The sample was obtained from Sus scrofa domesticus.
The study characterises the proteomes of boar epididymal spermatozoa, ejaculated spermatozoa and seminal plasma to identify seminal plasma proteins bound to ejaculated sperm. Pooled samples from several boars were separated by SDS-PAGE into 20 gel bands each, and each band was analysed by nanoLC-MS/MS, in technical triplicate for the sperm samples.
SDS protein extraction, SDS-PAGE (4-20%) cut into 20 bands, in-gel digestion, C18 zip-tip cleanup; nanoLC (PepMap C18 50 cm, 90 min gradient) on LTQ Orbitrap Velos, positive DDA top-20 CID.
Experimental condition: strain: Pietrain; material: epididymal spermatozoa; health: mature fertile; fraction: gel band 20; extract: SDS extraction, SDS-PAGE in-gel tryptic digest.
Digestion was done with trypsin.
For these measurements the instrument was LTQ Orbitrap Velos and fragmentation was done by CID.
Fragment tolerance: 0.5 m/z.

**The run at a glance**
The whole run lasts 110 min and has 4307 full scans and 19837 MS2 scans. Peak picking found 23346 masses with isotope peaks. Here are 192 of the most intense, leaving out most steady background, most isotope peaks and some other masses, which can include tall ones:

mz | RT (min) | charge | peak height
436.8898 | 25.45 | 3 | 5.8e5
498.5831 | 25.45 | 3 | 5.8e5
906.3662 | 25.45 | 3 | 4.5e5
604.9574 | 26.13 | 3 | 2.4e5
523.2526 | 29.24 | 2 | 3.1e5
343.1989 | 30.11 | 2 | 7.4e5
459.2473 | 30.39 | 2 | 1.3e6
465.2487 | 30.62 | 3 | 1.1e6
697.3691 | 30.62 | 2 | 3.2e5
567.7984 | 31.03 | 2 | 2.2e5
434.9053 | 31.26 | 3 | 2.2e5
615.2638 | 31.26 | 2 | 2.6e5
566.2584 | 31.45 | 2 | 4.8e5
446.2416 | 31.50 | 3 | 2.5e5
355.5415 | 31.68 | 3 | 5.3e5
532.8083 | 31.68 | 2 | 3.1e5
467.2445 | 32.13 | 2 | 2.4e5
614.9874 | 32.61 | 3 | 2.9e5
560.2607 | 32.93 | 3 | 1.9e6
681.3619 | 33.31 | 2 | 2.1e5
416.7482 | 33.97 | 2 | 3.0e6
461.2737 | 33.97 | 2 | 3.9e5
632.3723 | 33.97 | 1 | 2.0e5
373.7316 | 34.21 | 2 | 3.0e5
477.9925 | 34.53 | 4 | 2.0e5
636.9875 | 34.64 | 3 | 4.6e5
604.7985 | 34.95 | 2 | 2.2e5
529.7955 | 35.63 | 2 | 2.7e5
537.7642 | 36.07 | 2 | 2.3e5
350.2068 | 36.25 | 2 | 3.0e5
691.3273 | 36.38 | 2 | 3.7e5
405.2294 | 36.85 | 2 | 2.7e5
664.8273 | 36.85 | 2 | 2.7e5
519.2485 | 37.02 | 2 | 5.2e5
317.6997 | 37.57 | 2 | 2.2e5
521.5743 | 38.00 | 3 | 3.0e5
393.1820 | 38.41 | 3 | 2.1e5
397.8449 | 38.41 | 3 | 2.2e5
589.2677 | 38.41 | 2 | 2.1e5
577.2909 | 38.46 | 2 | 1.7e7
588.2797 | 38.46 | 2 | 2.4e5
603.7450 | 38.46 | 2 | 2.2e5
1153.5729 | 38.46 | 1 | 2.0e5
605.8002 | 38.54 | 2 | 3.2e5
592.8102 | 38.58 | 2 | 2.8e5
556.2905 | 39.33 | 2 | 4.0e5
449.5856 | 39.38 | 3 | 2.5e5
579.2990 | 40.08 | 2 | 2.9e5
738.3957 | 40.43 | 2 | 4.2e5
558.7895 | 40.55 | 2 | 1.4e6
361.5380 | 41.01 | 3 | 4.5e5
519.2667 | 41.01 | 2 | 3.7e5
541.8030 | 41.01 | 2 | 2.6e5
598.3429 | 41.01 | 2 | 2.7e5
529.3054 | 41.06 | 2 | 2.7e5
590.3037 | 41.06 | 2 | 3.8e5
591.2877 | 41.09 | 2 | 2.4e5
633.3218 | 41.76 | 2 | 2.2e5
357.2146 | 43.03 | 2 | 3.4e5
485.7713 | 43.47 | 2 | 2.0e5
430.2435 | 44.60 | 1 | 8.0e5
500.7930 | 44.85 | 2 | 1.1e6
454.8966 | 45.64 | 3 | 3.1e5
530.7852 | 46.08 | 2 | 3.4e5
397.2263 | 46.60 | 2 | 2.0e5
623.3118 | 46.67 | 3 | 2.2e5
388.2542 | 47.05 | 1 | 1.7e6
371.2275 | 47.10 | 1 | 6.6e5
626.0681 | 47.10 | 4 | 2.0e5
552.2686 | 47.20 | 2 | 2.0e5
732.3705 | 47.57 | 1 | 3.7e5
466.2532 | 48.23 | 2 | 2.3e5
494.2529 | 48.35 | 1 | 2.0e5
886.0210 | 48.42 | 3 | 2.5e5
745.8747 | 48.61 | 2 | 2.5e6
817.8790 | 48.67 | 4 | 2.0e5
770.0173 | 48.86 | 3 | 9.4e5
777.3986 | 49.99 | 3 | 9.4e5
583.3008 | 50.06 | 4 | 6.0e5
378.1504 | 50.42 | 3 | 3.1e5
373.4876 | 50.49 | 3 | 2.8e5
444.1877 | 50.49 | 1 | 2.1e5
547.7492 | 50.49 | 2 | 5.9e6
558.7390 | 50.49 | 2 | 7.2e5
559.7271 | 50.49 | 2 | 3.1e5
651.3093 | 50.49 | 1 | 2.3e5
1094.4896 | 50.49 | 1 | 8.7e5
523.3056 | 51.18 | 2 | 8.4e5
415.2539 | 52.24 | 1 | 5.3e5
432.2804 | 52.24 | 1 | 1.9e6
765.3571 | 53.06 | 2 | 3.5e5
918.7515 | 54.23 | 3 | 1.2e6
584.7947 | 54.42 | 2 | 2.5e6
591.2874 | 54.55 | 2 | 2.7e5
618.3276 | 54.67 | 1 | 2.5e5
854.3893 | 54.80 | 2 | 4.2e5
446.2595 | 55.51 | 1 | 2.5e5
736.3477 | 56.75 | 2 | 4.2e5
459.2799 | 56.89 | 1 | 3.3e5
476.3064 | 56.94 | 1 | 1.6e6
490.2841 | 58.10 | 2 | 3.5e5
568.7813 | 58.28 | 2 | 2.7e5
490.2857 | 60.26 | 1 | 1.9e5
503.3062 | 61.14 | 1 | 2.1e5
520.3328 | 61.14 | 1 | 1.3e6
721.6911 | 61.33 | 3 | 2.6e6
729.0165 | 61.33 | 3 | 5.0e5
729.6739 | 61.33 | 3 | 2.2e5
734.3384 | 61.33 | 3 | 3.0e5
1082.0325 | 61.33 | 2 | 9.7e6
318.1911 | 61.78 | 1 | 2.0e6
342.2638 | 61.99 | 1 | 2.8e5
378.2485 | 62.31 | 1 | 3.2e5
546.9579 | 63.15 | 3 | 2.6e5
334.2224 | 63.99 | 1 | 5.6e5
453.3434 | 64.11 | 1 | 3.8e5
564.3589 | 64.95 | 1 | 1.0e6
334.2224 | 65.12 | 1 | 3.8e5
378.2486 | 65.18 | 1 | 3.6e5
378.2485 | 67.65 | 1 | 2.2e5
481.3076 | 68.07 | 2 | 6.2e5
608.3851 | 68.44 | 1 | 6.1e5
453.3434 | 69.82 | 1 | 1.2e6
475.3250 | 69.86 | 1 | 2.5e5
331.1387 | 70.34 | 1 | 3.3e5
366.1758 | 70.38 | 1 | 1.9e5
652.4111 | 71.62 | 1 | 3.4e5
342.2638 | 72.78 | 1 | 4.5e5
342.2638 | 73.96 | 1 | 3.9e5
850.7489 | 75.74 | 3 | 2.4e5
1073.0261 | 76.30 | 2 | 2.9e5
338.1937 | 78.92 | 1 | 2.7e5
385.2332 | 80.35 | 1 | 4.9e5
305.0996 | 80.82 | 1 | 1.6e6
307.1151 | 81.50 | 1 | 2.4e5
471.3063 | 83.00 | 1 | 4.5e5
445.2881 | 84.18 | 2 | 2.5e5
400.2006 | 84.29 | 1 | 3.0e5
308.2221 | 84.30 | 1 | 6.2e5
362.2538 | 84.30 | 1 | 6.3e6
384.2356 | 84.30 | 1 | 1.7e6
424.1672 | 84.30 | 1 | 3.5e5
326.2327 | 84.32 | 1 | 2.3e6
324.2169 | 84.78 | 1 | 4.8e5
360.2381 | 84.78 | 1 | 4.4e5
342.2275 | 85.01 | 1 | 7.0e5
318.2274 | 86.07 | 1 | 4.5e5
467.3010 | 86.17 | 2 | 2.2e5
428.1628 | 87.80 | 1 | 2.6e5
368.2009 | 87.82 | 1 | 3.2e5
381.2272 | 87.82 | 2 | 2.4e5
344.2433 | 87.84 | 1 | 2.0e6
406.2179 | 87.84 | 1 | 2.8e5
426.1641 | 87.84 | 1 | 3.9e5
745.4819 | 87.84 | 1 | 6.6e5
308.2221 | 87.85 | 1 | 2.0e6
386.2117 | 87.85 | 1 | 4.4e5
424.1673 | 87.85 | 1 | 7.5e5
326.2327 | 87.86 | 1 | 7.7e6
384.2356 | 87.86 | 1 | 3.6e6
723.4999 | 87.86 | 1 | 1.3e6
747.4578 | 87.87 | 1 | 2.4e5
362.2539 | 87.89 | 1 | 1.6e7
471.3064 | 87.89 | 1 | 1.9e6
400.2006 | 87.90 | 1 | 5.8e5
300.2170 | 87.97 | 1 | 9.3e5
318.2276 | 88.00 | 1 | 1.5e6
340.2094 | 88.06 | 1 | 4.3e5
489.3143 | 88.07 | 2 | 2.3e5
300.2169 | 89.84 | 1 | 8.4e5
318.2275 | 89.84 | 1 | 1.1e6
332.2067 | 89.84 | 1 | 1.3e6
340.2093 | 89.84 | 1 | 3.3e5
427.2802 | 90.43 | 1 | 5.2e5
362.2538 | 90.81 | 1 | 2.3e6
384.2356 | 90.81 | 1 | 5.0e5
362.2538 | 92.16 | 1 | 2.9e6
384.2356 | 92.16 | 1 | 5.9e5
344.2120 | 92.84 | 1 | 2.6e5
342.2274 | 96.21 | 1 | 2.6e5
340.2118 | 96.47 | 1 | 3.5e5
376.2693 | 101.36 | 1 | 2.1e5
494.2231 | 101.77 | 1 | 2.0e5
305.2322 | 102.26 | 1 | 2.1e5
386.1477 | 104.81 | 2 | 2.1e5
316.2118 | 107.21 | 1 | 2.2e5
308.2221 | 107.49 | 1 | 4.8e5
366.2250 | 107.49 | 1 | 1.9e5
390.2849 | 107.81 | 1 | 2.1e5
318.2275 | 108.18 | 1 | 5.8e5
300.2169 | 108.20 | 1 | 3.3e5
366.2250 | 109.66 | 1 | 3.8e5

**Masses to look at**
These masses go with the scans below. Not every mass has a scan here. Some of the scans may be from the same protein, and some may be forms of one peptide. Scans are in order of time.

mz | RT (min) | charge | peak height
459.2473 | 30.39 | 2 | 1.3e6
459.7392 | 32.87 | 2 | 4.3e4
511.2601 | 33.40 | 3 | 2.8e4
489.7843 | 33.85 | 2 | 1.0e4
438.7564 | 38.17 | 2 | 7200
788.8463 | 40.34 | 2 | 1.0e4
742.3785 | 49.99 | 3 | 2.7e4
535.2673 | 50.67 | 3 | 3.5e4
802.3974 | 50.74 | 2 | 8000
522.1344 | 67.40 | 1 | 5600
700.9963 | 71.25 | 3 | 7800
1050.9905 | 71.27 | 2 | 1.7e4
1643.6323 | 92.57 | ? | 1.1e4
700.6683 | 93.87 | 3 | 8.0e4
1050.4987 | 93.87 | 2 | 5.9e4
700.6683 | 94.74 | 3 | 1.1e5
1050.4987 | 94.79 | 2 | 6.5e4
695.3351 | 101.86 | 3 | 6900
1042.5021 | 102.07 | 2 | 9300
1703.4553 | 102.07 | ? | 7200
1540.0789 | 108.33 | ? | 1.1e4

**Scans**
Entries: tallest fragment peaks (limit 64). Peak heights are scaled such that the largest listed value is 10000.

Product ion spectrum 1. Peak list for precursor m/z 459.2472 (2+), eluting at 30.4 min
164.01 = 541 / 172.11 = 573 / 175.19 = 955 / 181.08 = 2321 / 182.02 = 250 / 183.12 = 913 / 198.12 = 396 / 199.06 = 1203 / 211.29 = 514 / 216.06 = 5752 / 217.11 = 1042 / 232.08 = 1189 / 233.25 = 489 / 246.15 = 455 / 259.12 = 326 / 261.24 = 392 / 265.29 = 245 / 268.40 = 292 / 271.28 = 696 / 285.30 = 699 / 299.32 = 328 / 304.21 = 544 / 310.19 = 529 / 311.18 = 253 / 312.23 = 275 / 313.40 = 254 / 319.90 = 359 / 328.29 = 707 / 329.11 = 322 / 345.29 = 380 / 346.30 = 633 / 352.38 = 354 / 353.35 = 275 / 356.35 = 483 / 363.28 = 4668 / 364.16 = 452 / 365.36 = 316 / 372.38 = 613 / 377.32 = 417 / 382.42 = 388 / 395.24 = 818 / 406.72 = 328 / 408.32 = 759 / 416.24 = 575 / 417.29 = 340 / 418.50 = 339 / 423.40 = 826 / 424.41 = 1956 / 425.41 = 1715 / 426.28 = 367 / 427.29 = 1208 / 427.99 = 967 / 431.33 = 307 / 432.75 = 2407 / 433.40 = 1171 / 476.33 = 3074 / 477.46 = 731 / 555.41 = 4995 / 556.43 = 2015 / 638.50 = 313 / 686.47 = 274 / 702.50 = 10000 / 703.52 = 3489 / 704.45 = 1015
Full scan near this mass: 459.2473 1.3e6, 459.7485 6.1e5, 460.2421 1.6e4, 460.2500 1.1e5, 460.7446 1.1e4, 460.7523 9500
Peak annotations: 702.50 y6, 216.06 b2, 555.41 y5, 363.28 b3, 703.52 y6 13C, 476.33 b4, 556.43 y5 13C, 199.06 b2-NH3, 232.08 y2, 175.19 y1, 477.46 b4 13C, 328.29 y3-NH3, 364.16 b3 13C, 198.12 b2-H2O, 345.29 y3, 686.47 b6
Rank 1: SQM(+15.99)LPLGR, firm
Source protein: Sperm equatorial segment protein 1 (SPESP1, A0A8D1HK53)

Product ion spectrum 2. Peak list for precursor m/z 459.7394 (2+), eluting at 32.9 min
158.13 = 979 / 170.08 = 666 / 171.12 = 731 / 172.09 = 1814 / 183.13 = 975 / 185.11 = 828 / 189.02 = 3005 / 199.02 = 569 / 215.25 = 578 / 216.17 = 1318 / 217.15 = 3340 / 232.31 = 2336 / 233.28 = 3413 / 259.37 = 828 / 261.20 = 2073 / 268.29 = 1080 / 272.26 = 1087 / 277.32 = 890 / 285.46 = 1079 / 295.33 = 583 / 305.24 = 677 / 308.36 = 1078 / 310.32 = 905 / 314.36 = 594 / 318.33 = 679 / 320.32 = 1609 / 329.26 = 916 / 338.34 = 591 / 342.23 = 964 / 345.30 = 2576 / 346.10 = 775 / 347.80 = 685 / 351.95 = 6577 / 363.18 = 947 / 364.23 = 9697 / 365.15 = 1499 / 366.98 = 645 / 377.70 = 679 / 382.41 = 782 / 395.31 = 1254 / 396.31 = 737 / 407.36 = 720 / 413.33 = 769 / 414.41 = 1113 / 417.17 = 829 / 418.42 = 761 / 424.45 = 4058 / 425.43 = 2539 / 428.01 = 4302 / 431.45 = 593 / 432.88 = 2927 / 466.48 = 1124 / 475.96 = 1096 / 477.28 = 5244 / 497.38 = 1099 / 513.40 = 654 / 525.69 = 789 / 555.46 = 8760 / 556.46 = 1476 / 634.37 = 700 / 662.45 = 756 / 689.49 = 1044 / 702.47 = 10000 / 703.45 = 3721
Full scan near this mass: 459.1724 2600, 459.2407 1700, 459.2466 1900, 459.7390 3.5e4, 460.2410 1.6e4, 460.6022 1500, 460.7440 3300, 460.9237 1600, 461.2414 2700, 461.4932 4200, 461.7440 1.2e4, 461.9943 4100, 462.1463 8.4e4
Relative to scan 1, the neutral mass is about 0.98 Da heavier. The peaks in common include that scan's y2, y3, y5 and y6.
Peak annotations: 702.47 y6, 364.23 b3, 555.46 y5, 351.95 y6 2+, 477.28 b4, 703.45 y6 13C, 217.15 b2, 189.02 a2, 345.30 y3, 232.31 y2, 365.15 b3 13C, 556.46 y5 13C, 158.13 y1-NH3, 215.25 y2-NH3
Rank 1: SQ(+0.98)M(+15.99)LPLGR, good
Source protein: Sperm equatorial segment protein 1 (SPESP1, A0A8D1HK53)

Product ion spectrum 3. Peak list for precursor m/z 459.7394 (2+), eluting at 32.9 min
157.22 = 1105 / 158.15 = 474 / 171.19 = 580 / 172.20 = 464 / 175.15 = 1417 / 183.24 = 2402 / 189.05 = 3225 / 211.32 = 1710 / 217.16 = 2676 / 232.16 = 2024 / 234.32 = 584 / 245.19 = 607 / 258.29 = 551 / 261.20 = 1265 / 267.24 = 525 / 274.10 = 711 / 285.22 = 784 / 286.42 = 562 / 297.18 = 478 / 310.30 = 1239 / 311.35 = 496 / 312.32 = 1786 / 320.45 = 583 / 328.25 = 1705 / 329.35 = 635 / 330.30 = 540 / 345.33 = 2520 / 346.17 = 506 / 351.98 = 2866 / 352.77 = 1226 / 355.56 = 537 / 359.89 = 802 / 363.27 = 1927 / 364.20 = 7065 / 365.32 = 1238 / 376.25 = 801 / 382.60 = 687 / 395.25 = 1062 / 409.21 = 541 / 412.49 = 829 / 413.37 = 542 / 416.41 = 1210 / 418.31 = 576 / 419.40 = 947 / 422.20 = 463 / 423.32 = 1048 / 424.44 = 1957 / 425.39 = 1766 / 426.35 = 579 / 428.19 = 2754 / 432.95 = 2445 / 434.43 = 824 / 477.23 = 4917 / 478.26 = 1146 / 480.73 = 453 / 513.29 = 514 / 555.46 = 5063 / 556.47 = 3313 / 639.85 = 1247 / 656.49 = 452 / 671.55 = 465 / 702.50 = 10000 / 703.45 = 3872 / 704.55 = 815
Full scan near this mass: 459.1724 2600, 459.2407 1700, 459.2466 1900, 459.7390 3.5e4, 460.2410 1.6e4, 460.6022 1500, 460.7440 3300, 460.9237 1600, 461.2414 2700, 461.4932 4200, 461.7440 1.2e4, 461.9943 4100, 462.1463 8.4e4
Same precursor as scan 2 and at about the same time. The peaks in common include that scan's b2, b3, b4, y2, y3, y5, y6 and y6 2+.
Peak annotations: 702.50 y6, 364.20 b3, 555.46 y5, 477.23 b4, 703.45 y6 13C, 189.05 a2, 351.98 y6 2+, 217.16 b2, 345.33 y3, 232.16 y2, 328.25 y3-NH3, 175.15 y1, 365.32 b3 13C, 416.41 y7 2+, 478.26 b4 13C, 157.22 y1-H2O
Rank 1: SQ(+0.98)M(+15.99)LPLGR, firm
Source protein: Sperm equatorial segment protein 1 (SPESP1, A0A8D1HK53)

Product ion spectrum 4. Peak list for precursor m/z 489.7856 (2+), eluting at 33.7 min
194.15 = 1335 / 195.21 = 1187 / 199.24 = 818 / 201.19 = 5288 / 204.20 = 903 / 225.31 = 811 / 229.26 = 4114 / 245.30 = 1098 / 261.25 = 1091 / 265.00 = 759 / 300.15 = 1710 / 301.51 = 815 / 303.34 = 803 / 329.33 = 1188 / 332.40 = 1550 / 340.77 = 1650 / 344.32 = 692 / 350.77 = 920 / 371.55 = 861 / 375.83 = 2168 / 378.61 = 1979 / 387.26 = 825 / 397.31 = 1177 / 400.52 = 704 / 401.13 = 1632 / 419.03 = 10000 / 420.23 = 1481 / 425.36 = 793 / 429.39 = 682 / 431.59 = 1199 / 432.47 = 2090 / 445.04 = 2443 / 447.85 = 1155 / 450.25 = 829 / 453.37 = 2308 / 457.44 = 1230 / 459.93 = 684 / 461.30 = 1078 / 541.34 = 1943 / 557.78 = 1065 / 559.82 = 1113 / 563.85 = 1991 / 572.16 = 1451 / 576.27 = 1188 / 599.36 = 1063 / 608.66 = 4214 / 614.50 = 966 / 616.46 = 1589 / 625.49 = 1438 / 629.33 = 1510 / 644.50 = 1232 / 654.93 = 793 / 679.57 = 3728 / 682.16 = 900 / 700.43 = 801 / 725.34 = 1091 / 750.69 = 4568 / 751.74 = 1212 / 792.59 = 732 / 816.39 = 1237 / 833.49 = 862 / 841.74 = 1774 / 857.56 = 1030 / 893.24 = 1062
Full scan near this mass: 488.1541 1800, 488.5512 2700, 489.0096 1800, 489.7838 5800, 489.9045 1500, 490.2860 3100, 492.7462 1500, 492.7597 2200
Peak annotations: 201.19 a2, 750.69 y6, 608.66 y4, 229.26 b2, 679.57 y5, 432.47 y7 2+, 300.15 b3, 332.40 y2, 751.74 y6 13C
Rank 1: DIAAYIK(+57.02)K, tentative; or DIAAYIKK(+57.02), speculative
Source protein: a variant or close relative of Dynein light chain (DYNLL1, A0A8D0VWG4), if the peptide is right

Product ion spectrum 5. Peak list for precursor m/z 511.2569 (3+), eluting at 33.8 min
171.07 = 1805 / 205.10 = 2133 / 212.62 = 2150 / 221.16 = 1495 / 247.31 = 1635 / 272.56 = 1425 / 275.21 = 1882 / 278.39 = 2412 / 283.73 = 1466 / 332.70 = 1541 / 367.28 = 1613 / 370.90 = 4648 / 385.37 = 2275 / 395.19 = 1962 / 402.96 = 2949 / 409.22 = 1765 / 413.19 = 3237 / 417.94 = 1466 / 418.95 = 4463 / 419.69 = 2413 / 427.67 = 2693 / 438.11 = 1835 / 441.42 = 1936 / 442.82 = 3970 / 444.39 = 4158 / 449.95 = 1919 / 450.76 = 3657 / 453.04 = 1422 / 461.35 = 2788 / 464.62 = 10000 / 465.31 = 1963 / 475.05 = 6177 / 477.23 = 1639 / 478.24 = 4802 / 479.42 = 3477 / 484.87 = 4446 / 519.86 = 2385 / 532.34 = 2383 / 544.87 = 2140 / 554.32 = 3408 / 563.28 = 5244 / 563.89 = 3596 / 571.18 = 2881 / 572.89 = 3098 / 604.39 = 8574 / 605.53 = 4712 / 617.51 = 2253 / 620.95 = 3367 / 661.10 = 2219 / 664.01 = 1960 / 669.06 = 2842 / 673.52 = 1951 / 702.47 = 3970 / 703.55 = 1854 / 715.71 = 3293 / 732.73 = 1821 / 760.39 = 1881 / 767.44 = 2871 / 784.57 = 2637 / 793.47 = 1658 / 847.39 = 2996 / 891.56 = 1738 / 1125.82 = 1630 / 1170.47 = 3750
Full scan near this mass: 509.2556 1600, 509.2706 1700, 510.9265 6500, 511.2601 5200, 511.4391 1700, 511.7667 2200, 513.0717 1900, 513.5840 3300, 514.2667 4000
Peak annotations: 464.62 y7 2+ or b7 2+, 604.39 y5, 563.28 y9 2+, 444.39 y4, 702.47 y11 2+, 620.95 y10 2+, 544.87 b8 2+, 275.21 b2-NH3, 1125.82 y9
Rank 1: KYN(+0.98)PTWHC(+57.02)IVGR, good
Source protein: Dynein light chain (DYNLL1, A0A8D0VWG4)

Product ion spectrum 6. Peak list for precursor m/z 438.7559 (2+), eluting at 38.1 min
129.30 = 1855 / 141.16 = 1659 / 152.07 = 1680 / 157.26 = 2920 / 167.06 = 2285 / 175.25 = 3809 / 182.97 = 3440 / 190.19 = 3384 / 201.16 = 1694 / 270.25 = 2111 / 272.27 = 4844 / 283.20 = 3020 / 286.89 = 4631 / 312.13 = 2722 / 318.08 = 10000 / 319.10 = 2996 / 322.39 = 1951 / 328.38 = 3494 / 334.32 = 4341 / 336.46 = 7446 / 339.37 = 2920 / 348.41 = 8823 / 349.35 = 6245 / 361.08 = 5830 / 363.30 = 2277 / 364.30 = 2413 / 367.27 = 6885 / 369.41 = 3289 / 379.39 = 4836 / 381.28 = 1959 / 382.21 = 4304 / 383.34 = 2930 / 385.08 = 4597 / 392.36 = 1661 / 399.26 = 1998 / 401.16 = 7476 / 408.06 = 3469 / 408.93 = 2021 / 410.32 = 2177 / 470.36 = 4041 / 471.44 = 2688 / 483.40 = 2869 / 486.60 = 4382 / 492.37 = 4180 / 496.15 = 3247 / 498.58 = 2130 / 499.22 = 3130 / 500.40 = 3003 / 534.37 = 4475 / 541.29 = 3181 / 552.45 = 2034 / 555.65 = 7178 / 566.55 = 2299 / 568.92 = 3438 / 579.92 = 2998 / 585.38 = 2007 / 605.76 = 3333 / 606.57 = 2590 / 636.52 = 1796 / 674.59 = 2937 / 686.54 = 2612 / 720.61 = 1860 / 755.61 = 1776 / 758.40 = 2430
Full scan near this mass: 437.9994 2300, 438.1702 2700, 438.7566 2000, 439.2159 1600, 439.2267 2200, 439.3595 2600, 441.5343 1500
Peak annotations: 367.27 b3-H2O, 272.27 b2, 379.39 y3, 492.37 y4, 175.25 y1, 157.26 y1-H2O, 498.58 b4, 322.39 y2, 720.61 y6, 129.30 a1
Rank 1: RDLLGFR, firm
Source protein: Vacuolar protein sorting-associated protein 16 homolog (A0A8D0ZX93)

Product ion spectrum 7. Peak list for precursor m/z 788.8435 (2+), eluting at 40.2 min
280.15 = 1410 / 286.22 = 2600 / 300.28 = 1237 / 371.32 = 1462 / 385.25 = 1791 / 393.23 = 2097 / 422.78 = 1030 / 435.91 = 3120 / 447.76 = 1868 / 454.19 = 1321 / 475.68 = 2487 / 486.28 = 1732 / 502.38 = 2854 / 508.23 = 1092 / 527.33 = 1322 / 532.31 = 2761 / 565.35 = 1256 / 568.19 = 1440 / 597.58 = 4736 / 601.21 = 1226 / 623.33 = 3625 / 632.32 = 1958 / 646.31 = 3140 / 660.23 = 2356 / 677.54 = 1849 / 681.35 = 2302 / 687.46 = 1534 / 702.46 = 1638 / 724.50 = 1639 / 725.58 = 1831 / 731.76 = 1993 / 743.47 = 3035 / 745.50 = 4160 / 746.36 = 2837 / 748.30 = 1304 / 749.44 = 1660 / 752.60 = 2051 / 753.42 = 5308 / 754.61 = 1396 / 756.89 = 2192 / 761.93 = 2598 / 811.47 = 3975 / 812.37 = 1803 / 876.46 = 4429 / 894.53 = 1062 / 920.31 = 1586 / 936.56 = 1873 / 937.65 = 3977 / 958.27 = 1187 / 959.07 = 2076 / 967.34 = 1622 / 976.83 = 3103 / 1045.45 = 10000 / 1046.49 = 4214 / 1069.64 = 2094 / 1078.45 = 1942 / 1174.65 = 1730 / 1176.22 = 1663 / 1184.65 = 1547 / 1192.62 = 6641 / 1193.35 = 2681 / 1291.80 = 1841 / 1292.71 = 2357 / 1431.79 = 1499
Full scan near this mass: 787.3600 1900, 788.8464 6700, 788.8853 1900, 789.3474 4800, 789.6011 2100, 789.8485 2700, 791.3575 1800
Peak annotations: 1045.45 y9, 1192.62 y10, 753.42 y13 2+, 1046.49 y9 13C, 811.47 y7, 623.33 y5, 646.31 y11 2+, 532.31 b5, 286.22 b3, 393.23 y3, 812.37 y7 13C, 385.25 b4, 724.50 y6, 1184.65 b11, 748.30 b7-H2O, 508.23 y4
Rank 1: ADVVM(+15.99)SM(+15.99)STDDFVK, firm
Source protein: Hydroxysteroid dehydrogenase-like protein 2 (A0A8D0ZBJ9)

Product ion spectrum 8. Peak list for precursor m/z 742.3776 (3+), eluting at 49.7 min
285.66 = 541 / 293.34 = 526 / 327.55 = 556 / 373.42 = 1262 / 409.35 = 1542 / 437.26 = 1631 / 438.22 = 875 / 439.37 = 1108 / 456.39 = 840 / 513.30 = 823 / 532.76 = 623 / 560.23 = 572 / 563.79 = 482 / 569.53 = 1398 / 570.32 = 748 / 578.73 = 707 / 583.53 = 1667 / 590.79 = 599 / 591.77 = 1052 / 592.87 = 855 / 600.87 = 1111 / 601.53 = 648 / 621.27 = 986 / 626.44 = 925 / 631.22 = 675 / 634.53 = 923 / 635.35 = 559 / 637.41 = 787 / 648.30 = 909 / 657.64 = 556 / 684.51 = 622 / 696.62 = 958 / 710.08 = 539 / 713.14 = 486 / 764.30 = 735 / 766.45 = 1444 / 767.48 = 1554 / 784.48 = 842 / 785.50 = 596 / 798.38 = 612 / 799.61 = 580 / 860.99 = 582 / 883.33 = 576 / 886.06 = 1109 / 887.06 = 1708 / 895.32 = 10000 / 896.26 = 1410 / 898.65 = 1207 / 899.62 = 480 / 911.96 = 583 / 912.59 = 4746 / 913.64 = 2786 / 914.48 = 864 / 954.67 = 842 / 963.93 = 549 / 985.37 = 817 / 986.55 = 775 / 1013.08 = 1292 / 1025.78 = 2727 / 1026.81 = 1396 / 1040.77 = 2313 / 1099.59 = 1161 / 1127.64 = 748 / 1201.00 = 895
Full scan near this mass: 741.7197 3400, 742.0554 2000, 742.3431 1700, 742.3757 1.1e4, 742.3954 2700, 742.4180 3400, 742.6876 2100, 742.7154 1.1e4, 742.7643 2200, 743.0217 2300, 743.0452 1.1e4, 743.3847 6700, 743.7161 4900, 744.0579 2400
Peak annotations: 895.32 b15 2+, 583.53 y5, 766.45 y7-NH3, 600.87 b10 2+, 591.77 b10-H2O 2+, 621.27 y11 2+, 513.30 y9 2+, 985.37 b8, 684.51 b6
Rank 1: LTQVIEN(+0.98)WTNQNLSFAAFK, speculative; or LTQVIENWTNQN(+0.98)LSFAAFK, speculative; or LTQVIENWTN(+0.98)QNLSFAAFK, speculative
Source protein: AAA+ ATPase domain-containing protein (A0A8D1PY09), if the peptide is right

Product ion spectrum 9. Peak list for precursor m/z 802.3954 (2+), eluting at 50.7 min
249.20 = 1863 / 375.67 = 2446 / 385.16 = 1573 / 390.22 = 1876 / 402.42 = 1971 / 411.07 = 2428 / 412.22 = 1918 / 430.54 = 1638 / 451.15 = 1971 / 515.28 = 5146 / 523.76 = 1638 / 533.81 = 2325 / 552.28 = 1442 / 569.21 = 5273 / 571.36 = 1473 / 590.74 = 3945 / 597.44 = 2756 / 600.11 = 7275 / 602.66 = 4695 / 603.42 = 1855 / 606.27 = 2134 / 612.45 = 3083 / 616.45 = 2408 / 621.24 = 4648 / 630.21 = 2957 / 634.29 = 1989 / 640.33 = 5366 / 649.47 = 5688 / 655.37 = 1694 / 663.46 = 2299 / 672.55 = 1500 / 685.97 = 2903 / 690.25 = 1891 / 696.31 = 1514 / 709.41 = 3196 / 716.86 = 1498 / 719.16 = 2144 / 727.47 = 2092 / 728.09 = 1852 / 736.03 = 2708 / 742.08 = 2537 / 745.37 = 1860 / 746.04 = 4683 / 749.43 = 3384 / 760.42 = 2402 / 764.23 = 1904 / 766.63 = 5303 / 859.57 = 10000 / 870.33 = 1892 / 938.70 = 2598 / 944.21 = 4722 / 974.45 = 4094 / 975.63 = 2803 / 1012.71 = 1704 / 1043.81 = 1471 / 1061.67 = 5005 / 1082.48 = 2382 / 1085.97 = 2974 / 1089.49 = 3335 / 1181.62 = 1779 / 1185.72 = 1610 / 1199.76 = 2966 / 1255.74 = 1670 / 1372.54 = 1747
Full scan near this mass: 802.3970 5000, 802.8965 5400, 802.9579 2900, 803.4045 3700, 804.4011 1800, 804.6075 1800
Peak annotations: 859.57 y8, 600.11 y11 2+, 515.28 y5, 1061.67 y10, 602.66 y6, 746.04 y13 2+, 974.45 y9, 1089.49 b9, 612.45 b5-H2O, 630.21 b5, 975.63 y9 13C, 727.47 b6-H2O, 402.42 y4, 249.20 a2, 745.37 b6, 1181.62 y11-NH3, 1372.54 b12, 430.54 y8 2+, 385.16 y4-NH3
Rank 1: IYEHSDAWSLGIGR, firm
Source protein: Cytosolic 5'-nucleotidase 1B (LOC100516797, A0A4X1U7R5)

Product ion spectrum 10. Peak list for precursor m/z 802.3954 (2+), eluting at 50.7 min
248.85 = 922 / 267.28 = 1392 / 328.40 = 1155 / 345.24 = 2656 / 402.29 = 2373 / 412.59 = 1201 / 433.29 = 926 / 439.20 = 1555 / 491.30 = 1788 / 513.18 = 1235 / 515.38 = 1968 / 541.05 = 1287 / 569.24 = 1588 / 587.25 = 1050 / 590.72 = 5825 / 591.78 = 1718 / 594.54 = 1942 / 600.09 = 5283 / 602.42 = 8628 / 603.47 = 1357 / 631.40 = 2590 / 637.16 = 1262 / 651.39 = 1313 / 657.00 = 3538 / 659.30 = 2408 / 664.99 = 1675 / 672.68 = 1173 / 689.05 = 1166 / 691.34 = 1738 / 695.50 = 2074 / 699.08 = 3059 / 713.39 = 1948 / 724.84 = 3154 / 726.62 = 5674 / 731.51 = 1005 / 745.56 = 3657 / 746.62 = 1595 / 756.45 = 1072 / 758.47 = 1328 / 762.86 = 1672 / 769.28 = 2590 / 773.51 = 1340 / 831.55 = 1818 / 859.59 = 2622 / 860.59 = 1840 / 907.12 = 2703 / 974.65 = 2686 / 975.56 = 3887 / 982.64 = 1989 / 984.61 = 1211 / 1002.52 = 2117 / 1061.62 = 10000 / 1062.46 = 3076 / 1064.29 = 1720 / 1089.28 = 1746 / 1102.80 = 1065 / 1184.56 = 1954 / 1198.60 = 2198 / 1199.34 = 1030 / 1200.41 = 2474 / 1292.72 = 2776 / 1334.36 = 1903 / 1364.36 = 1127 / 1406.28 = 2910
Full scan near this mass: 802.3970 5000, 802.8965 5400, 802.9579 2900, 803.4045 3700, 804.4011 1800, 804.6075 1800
Same precursor as scan 9 and at about the same time. Recurring here: that scan's b6, y4, y5, y6, y8, y9, y10 and y11 2+.
Peak annotations: 1061.62 y10, 602.42 y6, 600.09 y11 2+, 745.56 b6, 1062.46 y10 13C, 974.65 y9, 345.24 y3, 859.59 y8, 402.29 y4, 1198.60 y11, 1002.52 b8, 515.38 y5, 1184.56 b10-H2O, 860.59 y8 13C, 746.62 b6 13C, 603.47 y6 13C
Rank 1: IYEHSDAWSLGIGR, firm
Source protein: Cytosolic 5'-nucleotidase 1B (LOC100516797, A0A4X1U7R5)

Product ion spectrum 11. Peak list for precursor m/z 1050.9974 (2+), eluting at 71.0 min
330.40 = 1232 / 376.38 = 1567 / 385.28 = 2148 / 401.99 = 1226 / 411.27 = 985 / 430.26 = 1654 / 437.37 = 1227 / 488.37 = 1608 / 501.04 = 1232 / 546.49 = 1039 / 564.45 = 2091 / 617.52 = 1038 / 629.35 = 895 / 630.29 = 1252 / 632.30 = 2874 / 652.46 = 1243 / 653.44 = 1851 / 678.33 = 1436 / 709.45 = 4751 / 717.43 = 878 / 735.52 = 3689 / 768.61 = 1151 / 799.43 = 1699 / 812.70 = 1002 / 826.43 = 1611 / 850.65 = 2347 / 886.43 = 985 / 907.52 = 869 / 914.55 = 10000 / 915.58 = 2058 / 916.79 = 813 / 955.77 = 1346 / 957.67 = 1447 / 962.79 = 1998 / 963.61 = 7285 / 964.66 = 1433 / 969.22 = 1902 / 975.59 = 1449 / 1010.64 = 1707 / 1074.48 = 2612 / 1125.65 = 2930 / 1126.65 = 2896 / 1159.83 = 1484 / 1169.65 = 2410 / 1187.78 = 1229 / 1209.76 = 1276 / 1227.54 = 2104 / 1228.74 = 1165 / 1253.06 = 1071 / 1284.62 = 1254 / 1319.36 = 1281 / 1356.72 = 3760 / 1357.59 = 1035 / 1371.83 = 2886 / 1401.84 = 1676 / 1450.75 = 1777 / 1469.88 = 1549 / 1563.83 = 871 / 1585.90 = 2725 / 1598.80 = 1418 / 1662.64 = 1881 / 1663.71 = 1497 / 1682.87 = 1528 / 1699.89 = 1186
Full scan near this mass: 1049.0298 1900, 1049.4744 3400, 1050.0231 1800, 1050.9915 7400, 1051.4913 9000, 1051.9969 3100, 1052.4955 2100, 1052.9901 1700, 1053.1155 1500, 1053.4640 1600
Peak annotations: 914.55 y7, 1356.72 y11, 735.52 y12 2+, 1126.65 y9, 632.30 b7, 1074.48 b11, 1169.65 b12-H2O, 850.65 y14 2+, 1227.54 y10, 915.58 y7 13C, 799.43 y6, 376.38 y3, 1469.88 y12, 975.59 b10, 1284.62 b13-H2O, 652.46 y5, 1699.89 y14, 1228.74 y10 13C, 1357.59 y11 13C, 717.43 a8
Rank 1: SSGGIDDIETVIN(+0.98)M(+15.99)LYNSR, good
Source protein: Sperm equatorial segment protein 1 (SPESP1, A0A8D1HK53)

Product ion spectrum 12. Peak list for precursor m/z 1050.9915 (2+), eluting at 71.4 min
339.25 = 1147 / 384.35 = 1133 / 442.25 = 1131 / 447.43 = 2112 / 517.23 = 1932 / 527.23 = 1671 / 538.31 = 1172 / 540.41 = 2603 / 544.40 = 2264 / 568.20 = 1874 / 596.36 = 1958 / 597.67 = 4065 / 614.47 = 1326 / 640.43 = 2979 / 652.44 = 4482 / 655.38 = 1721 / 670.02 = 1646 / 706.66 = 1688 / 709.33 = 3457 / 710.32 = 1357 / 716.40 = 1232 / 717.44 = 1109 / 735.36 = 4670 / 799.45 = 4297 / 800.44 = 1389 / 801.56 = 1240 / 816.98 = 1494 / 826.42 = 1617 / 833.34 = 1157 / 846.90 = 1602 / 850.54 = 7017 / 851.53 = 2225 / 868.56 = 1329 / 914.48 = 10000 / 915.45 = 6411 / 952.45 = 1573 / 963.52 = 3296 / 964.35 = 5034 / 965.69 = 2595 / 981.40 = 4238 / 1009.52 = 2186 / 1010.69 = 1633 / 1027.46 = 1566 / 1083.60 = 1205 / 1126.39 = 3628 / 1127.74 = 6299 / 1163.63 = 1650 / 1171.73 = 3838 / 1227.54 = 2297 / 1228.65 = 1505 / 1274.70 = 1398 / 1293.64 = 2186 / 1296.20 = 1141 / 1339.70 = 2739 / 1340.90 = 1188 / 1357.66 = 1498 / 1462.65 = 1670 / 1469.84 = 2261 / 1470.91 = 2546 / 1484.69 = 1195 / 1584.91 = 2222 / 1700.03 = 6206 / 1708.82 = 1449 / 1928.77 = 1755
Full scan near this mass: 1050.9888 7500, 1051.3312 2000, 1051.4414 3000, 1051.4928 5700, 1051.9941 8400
Same precursor as scan 11 and at about the same time. Recurring here: scan 11's y6, y7, y9, y10, y12, y12 2+, y14 and y14 2+.
Peak annotations: 914.48 y7, 850.54 y14 2+, 915.45 y7 13C, 1700.03 y14, 964.35 y17 2+, 735.36 y12 2+, 652.44 y5, 799.45 y6, 1126.39 y9, 1339.70 y11-NH3, 1470.91 y12 13C, 1227.54 y10, 1469.84 y12, 1584.91 y13, 1009.52 y8-H2O, 517.23 b6, 670.02 y11-H2O 2+, 1010.69 y8-H2O 13C, 1027.46 y8, 1228.65 y10 13C, 1708.82 b16-NH3, 1274.70 a13, 800.44 y6 13C, 614.47 y10 2+ or b7-H2O, 1340.90 y11-NH3 13C, 384.35 b5-H2O
Rank 1: SSGGIDDIETVIN(+0.98)M(+15.99)LYNSR, good; or SSGGIDDIETVINM(+15.99)LYN(+0.98)SR, speculative
Source protein: Sperm equatorial segment protein 1 (SPESP1, A0A8D1HK53)

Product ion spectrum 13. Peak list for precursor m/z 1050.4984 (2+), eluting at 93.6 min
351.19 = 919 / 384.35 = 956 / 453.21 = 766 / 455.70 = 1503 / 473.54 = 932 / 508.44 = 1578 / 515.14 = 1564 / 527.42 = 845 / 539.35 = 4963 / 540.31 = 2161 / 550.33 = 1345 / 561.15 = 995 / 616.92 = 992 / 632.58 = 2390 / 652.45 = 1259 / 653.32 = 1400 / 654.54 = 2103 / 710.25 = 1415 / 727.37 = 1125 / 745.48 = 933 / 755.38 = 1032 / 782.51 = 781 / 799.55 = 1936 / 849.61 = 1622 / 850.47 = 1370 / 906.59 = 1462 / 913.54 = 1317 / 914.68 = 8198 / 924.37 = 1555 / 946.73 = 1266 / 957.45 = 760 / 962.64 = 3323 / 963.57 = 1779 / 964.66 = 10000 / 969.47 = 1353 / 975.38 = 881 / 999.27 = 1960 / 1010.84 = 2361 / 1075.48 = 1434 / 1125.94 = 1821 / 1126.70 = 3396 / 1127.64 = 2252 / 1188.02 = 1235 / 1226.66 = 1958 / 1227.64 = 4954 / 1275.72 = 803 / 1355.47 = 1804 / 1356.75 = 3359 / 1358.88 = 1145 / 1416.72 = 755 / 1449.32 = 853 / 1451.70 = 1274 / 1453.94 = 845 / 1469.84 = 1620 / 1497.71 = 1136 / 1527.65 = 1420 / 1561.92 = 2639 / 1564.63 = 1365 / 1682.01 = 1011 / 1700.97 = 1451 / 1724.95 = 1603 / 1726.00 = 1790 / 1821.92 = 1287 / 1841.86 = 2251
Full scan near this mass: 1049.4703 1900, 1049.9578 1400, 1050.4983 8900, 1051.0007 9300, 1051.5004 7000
Relative to scan 12, this peptide measures about 0.99 Da lighter. Shared peaks include scan 12's y5, y6 and y9.
Peak annotations: 539.35 y4, 1561.92 b15, 632.58 b7, 540.31 y4 13C, 1226.66 y10, 799.55 y6, 1125.94 y9, 1726.00 b16 13C, 1724.95 b16, 906.59 y15 2+, 913.54 y7, 1821.92 b17-NH3, 652.45 y5, 727.37 b8-H2O, 1682.01 y14-NH3, 384.35 b5-H2O, 745.48 b8, 975.38 b10, 782.51 y6-NH3, 957.45 b10-H2O
Rank 1: SSGGIDDIETVINM(+15.99)LYNSR, firm
Source protein: Sperm equatorial segment protein 1 (SPESP1, A0A8D1HK53)

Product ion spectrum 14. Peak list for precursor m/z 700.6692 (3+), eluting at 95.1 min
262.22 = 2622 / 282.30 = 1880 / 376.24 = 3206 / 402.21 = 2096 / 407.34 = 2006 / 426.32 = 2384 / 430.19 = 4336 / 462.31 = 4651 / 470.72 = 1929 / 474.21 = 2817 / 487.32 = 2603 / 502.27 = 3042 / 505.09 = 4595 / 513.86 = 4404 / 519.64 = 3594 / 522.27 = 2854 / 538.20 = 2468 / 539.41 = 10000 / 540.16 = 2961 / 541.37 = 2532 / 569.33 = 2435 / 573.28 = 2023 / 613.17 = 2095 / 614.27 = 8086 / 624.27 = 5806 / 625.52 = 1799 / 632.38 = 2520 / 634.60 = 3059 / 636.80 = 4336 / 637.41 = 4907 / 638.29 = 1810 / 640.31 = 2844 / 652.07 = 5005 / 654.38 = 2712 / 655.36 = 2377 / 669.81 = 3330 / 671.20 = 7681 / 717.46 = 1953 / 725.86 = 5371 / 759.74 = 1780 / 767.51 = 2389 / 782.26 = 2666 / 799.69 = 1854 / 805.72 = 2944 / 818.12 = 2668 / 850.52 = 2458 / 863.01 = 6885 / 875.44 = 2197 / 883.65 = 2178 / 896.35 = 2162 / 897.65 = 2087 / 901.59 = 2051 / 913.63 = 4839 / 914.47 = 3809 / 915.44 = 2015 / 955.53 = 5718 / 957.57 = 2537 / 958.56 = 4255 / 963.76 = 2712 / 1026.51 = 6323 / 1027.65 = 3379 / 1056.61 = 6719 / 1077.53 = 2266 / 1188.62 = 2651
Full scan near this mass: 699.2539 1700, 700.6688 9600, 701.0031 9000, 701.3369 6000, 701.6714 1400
The same neutral mass as scan 13, in a different charge state, but 2 min later. Recurring here: scan 13's b7, y4 and y7.
Peak annotations: 539.41 y4, 614.27 y10 2+ or b7-H2O, 863.01 b16 2+, 1026.51 y8, 913.63 y7, 513.86 y8 2+, 1027.65 y8 13C, 376.24 y3, 522.27 y4-NH3, 963.76 y17 2+ or b18 2+, 262.22 y2, 632.38 b7, 538.20 b11 2+, 896.35 y7-NH3, 402.21 b5, 897.65 y15-H2O 2+
Rank 1: SSGGIDDIETVINM(+15.99)LYNSR, firm
Source protein: Sperm equatorial segment protein 1 (SPESP1, A0A8D1HK53)

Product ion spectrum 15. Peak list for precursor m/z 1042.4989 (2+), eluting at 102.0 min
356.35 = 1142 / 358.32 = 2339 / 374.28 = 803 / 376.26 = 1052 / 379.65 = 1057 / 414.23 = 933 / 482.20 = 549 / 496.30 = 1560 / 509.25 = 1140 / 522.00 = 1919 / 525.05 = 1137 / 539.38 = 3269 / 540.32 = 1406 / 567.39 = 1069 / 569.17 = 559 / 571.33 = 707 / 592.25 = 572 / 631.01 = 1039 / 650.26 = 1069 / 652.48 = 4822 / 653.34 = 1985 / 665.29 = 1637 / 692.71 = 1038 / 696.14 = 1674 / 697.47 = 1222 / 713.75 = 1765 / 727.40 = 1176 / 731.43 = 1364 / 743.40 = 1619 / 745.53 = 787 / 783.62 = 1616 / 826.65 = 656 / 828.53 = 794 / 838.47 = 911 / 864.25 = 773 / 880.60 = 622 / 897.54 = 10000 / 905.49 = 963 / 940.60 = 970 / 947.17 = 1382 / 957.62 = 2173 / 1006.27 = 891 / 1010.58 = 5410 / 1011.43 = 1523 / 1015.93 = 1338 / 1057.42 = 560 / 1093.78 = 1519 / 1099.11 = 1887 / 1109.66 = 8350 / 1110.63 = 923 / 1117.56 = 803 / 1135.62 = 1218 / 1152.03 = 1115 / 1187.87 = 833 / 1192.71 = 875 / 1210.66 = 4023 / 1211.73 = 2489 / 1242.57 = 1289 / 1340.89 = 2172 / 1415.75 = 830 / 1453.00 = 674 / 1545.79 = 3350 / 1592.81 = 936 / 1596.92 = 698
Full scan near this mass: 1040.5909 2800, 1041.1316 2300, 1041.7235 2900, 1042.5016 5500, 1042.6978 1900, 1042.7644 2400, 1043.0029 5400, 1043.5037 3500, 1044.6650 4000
Compared with scan 13, the neutral mass is about 16.00 Da lighter. Shared peaks include scan 13's b8, y4 and y5. Moved by the same mass: that scan's b15 to 1545.79, y6 to 783.62, y7 to 897.54, y9 to 1109.66, y10 to 1210.66.
Peak annotations: 897.54 y7, 1109.66 y9, 1010.58 y8, 652.48 y5, 1210.66 y10, 1545.79 b15, 539.38 y4, 1211.73 y10 13C, 358.32 y3-H2O, 653.34 y5 13C, 783.62 y6, 1011.43 y8 13C, 540.32 y4 13C, 727.40 b8-H2O, 376.26 y3, 1110.63 y9 13C, 1192.71 y10-H2O, 1415.75 b14-NH3, 374.28 a5, 745.53 b8, 1453.00 y12, 880.60 y7-NH3
Rank 1: SSGGIDDIETVINMLYNSR, firm
Source protein: Sperm equatorial segment protein 1 (SPESP1, A0A8D1HK53)

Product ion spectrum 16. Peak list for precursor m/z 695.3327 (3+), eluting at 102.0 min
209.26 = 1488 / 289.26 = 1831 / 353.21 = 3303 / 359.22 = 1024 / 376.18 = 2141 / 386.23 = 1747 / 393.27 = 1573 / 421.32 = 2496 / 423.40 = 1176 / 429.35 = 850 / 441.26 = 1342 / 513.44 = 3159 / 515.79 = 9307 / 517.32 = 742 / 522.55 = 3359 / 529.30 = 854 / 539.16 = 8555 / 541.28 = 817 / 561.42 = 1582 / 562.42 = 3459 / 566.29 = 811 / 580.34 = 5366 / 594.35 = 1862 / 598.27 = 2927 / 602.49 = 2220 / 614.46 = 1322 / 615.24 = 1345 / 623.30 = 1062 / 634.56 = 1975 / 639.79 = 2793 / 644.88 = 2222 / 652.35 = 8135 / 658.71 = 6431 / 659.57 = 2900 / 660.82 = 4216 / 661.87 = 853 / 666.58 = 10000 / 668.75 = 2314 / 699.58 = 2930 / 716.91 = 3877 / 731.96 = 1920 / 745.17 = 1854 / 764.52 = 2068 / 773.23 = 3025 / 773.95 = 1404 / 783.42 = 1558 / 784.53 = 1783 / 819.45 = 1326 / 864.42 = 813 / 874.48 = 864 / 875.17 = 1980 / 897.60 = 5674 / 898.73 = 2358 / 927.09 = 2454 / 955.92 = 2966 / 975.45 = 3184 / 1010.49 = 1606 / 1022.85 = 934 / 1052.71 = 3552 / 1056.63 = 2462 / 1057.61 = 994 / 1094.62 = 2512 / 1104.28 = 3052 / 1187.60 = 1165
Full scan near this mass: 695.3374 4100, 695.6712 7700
The same neutral mass as scan 15, at another charge and at about the same time. Shared peaks include that scan's b8, y3, y4, y5, y6, y7 and y8.
Peak annotations: 539.16 y4, 652.35 y5, 897.60 y7, 716.91 b14 2+, 975.45 b10, 773.23 b15 2+, 955.92 y17 2+ or b18 2+, 927.09 y16 2+, 376.18 y3, 764.52 b15-H2O 2+, 594.35 b12 2+, 745.17 b8, 289.26 b4, 784.53 y13 2+, 1010.49 y8, 783.42 y6, 1187.60 b12, 359.22 y3-NH3, 874.48 b9, 517.32 b6
Rank 1: SSGGIDDIETVINMLYNSR, good
Source protein: Sperm equatorial segment protein 1 (SPESP1, A0A8D1HK53)

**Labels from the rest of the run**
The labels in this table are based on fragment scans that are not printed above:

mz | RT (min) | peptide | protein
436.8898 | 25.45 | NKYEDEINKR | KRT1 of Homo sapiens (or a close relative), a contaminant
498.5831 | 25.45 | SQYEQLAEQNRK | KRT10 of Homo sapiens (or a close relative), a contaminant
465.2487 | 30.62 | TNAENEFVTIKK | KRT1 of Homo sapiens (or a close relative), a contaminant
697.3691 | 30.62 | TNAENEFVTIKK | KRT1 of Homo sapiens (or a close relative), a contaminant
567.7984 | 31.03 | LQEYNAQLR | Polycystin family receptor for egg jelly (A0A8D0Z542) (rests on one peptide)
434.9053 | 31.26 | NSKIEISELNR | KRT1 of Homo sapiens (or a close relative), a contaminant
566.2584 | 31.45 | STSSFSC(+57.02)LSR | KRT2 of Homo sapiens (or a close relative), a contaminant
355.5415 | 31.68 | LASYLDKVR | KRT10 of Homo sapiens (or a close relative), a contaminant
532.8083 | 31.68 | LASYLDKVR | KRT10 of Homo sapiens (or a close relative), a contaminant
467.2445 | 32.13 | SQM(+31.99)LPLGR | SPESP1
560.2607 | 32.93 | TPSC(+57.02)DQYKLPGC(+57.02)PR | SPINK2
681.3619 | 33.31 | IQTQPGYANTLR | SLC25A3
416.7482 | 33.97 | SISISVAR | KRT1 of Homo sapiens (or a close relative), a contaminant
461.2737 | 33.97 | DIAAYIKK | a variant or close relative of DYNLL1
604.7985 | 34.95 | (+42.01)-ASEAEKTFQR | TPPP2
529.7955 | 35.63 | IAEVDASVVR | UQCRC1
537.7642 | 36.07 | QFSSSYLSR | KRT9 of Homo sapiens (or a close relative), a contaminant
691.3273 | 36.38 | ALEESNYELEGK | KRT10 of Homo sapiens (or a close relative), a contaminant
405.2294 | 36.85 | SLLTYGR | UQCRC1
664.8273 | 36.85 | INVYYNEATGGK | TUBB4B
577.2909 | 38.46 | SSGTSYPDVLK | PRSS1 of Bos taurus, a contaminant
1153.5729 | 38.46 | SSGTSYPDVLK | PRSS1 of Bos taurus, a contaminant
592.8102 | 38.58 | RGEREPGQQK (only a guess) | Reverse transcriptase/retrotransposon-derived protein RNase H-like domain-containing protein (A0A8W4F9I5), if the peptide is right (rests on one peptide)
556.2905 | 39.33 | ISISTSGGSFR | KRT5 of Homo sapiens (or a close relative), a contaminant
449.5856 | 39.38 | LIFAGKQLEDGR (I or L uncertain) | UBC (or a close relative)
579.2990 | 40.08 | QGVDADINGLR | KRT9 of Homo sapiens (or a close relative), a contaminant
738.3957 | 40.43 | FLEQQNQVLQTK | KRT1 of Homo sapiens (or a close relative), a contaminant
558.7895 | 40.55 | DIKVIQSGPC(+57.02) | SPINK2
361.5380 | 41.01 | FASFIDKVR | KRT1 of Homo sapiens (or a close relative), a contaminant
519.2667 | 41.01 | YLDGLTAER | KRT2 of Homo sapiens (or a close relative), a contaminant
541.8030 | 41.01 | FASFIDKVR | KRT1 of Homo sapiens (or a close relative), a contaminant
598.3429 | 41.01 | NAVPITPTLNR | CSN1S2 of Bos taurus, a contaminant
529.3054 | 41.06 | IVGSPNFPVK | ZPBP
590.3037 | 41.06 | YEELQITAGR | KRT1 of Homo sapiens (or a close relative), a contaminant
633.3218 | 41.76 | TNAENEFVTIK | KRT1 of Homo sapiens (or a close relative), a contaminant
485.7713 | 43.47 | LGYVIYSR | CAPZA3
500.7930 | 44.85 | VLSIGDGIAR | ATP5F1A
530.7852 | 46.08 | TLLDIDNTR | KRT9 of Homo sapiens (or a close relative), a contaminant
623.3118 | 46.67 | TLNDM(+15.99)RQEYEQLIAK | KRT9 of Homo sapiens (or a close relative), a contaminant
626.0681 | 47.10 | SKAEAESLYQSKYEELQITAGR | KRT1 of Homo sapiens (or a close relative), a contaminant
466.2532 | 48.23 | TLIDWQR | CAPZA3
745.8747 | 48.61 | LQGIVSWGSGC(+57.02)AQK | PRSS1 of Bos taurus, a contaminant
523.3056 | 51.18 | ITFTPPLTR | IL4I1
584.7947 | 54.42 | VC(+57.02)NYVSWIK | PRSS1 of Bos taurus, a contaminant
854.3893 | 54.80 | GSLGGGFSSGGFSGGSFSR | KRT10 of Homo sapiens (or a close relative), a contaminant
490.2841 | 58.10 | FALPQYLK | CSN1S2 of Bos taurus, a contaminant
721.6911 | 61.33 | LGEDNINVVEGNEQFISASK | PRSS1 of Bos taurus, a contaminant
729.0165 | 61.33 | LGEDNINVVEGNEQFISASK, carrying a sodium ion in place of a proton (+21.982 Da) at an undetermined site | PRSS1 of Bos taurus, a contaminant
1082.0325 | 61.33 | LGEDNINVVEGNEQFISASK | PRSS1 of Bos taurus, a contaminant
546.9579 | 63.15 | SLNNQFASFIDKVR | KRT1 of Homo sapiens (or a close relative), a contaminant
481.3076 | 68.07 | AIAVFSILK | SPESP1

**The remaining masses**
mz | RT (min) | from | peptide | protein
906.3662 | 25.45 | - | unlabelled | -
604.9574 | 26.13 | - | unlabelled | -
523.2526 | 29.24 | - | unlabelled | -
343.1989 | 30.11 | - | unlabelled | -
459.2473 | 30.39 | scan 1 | SQM(+15.99)LPLGR | SPESP1
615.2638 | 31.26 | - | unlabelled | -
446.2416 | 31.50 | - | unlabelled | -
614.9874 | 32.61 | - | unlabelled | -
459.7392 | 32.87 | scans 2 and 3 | SQ(+0.98)M(+15.99)LPLGR | SPESP1
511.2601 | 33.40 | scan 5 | KYN(+0.98)PTWHC(+57.02)IVGR | DYNLL1
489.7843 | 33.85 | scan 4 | DIAAYIK(+57.02)K (uncertain) | a variant or close relative of DYNLL1, if the peptide is right
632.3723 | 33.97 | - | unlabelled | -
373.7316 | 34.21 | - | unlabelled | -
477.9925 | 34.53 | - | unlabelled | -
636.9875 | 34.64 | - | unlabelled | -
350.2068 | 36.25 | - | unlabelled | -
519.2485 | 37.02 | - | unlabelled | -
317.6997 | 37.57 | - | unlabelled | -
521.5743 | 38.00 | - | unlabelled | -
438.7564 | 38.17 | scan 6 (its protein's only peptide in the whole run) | RDLLGFR | Vacuolar protein sorting-associated protein 16 homolog (A0A8D0ZX93) (rests on one peptide)
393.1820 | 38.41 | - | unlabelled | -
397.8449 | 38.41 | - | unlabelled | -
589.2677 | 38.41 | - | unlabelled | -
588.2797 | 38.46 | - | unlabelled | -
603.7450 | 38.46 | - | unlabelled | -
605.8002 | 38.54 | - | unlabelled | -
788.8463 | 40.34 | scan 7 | ADVVM(+15.99)SM(+15.99)STDDFVK | Hydroxysteroid dehydrogenase-like protein 2 (A0A8D0ZBJ9)
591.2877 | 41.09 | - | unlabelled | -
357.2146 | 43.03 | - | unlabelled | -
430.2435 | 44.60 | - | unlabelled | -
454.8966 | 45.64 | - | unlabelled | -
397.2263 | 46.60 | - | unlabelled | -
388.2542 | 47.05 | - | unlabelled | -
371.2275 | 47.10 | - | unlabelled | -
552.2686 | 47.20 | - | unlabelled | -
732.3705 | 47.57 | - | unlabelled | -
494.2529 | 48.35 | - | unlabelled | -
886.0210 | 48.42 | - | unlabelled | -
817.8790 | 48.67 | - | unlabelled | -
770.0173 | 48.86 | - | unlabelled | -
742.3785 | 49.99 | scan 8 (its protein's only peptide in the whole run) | LTQVIEN(+0.98)WTNQNLSFAAFK (only a guess) | AAA+ ATPase domain-containing protein (A0A8D1PY09), if the peptide is right (rests on one peptide)
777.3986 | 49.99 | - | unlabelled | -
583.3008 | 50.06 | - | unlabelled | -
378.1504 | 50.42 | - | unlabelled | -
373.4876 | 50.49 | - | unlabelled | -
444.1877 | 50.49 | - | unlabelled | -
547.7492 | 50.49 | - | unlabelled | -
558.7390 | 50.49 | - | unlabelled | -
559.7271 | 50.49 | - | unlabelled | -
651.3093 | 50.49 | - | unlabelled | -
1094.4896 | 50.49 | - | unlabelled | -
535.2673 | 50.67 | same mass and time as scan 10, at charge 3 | IYEHSDAWSLGIGR | Cytosolic 5'-nucleotidase 1B (A0A4X1U7R5)
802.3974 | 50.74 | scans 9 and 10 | IYEHSDAWSLGIGR | Cytosolic 5'-nucleotidase 1B (A0A4X1U7R5)
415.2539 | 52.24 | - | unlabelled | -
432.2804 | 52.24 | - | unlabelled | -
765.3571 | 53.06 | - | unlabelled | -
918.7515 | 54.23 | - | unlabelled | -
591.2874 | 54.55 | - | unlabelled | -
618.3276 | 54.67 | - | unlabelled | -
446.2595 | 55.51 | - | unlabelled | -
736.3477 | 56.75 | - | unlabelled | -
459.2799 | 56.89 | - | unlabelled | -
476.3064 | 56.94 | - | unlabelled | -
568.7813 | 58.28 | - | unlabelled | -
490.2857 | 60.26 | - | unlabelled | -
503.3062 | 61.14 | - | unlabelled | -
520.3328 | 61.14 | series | probably an ethoxylated polymer, in a series with steps of C2H4O | -
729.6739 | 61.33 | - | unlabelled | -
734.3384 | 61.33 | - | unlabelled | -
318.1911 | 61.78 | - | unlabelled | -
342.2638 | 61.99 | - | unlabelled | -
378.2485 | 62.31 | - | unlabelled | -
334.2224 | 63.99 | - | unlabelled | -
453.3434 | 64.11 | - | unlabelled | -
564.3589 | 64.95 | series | probably an ethoxylated polymer, in a series with steps of C2H4O | -
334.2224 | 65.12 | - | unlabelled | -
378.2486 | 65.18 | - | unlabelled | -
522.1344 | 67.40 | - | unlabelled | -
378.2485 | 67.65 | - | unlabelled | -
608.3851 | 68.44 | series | probably an ethoxylated polymer, in a series with steps of C2H4O | -
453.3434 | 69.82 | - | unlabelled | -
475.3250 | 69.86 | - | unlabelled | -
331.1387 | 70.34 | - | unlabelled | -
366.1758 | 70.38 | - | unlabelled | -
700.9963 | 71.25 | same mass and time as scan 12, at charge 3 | SSGGIDDIETVIN(+0.98)M(+15.99)LYNSR (site uncertain) | SPESP1
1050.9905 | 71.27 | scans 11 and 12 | SSGGIDDIETVIN(+0.98)M(+15.99)LYNSR | SPESP1
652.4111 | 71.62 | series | probably an ethoxylated polymer, in a series with steps of C2H4O | -
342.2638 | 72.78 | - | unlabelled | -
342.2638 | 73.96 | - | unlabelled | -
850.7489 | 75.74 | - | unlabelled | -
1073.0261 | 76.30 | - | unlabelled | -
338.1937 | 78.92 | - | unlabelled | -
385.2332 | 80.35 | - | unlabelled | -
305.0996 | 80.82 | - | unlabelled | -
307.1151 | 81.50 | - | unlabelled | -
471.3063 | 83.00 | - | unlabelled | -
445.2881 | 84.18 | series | probably an ethoxylated polymer, in a series with steps of C2H4O | -
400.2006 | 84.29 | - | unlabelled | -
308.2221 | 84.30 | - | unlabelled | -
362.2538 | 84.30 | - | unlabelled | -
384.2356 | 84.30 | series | probably an ethoxylated polymer, in a series with steps of C2H4O | -
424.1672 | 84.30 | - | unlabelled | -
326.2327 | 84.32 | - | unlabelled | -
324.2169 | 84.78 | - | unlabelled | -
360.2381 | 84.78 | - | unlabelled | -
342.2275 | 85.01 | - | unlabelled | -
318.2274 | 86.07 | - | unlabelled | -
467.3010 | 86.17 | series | probably an ethoxylated polymer, in a series with steps of C2H4O | -
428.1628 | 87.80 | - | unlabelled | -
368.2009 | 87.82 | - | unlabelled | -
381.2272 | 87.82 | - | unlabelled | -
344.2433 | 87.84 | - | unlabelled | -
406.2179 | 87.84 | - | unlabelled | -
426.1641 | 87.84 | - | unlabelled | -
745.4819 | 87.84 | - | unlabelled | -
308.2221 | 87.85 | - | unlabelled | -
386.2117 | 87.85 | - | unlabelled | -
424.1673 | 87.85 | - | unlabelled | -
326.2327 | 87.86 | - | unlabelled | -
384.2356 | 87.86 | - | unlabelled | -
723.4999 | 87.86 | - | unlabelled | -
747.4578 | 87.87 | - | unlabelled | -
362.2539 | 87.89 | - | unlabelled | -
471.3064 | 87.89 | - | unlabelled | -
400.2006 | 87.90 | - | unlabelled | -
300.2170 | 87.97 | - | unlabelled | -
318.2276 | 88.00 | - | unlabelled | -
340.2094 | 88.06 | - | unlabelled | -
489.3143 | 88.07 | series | probably an ethoxylated polymer, in a series with steps of C2H4O | -
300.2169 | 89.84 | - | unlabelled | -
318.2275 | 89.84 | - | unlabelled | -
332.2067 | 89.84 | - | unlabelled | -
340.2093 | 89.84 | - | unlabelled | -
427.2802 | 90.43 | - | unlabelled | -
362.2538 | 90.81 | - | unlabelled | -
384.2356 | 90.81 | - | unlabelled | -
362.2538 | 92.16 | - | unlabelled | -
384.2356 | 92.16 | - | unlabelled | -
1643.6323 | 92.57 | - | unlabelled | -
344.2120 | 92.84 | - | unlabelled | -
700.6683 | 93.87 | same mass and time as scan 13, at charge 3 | SSGGIDDIETVINM(+15.99)LYNSR | SPESP1
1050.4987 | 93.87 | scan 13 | SSGGIDDIETVINM(+15.99)LYNSR | SPESP1
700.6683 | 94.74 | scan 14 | SSGGIDDIETVINM(+15.99)LYNSR | SPESP1
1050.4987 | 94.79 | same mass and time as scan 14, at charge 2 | SSGGIDDIETVINM(+15.99)LYNSR | SPESP1
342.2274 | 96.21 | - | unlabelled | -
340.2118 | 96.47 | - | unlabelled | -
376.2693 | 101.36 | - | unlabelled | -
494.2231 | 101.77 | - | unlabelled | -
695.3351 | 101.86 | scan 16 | SSGGIDDIETVINMLYNSR | SPESP1
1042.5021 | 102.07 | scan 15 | SSGGIDDIETVINMLYNSR | SPESP1
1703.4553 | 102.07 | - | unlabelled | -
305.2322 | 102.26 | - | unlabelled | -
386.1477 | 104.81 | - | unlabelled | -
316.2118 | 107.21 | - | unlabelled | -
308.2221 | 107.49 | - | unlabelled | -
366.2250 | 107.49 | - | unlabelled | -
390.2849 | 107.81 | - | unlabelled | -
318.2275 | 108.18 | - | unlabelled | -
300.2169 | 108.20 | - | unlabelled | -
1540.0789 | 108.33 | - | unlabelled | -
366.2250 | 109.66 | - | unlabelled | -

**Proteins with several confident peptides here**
- Scans 1, 2, 3, 11, 12, 13, 14, 15 and 16: 2 peptides of Sperm equatorial segment protein 1 (SPESP1, A0A8D1HK53). These scans cover residues 267-293 of its 352 residues.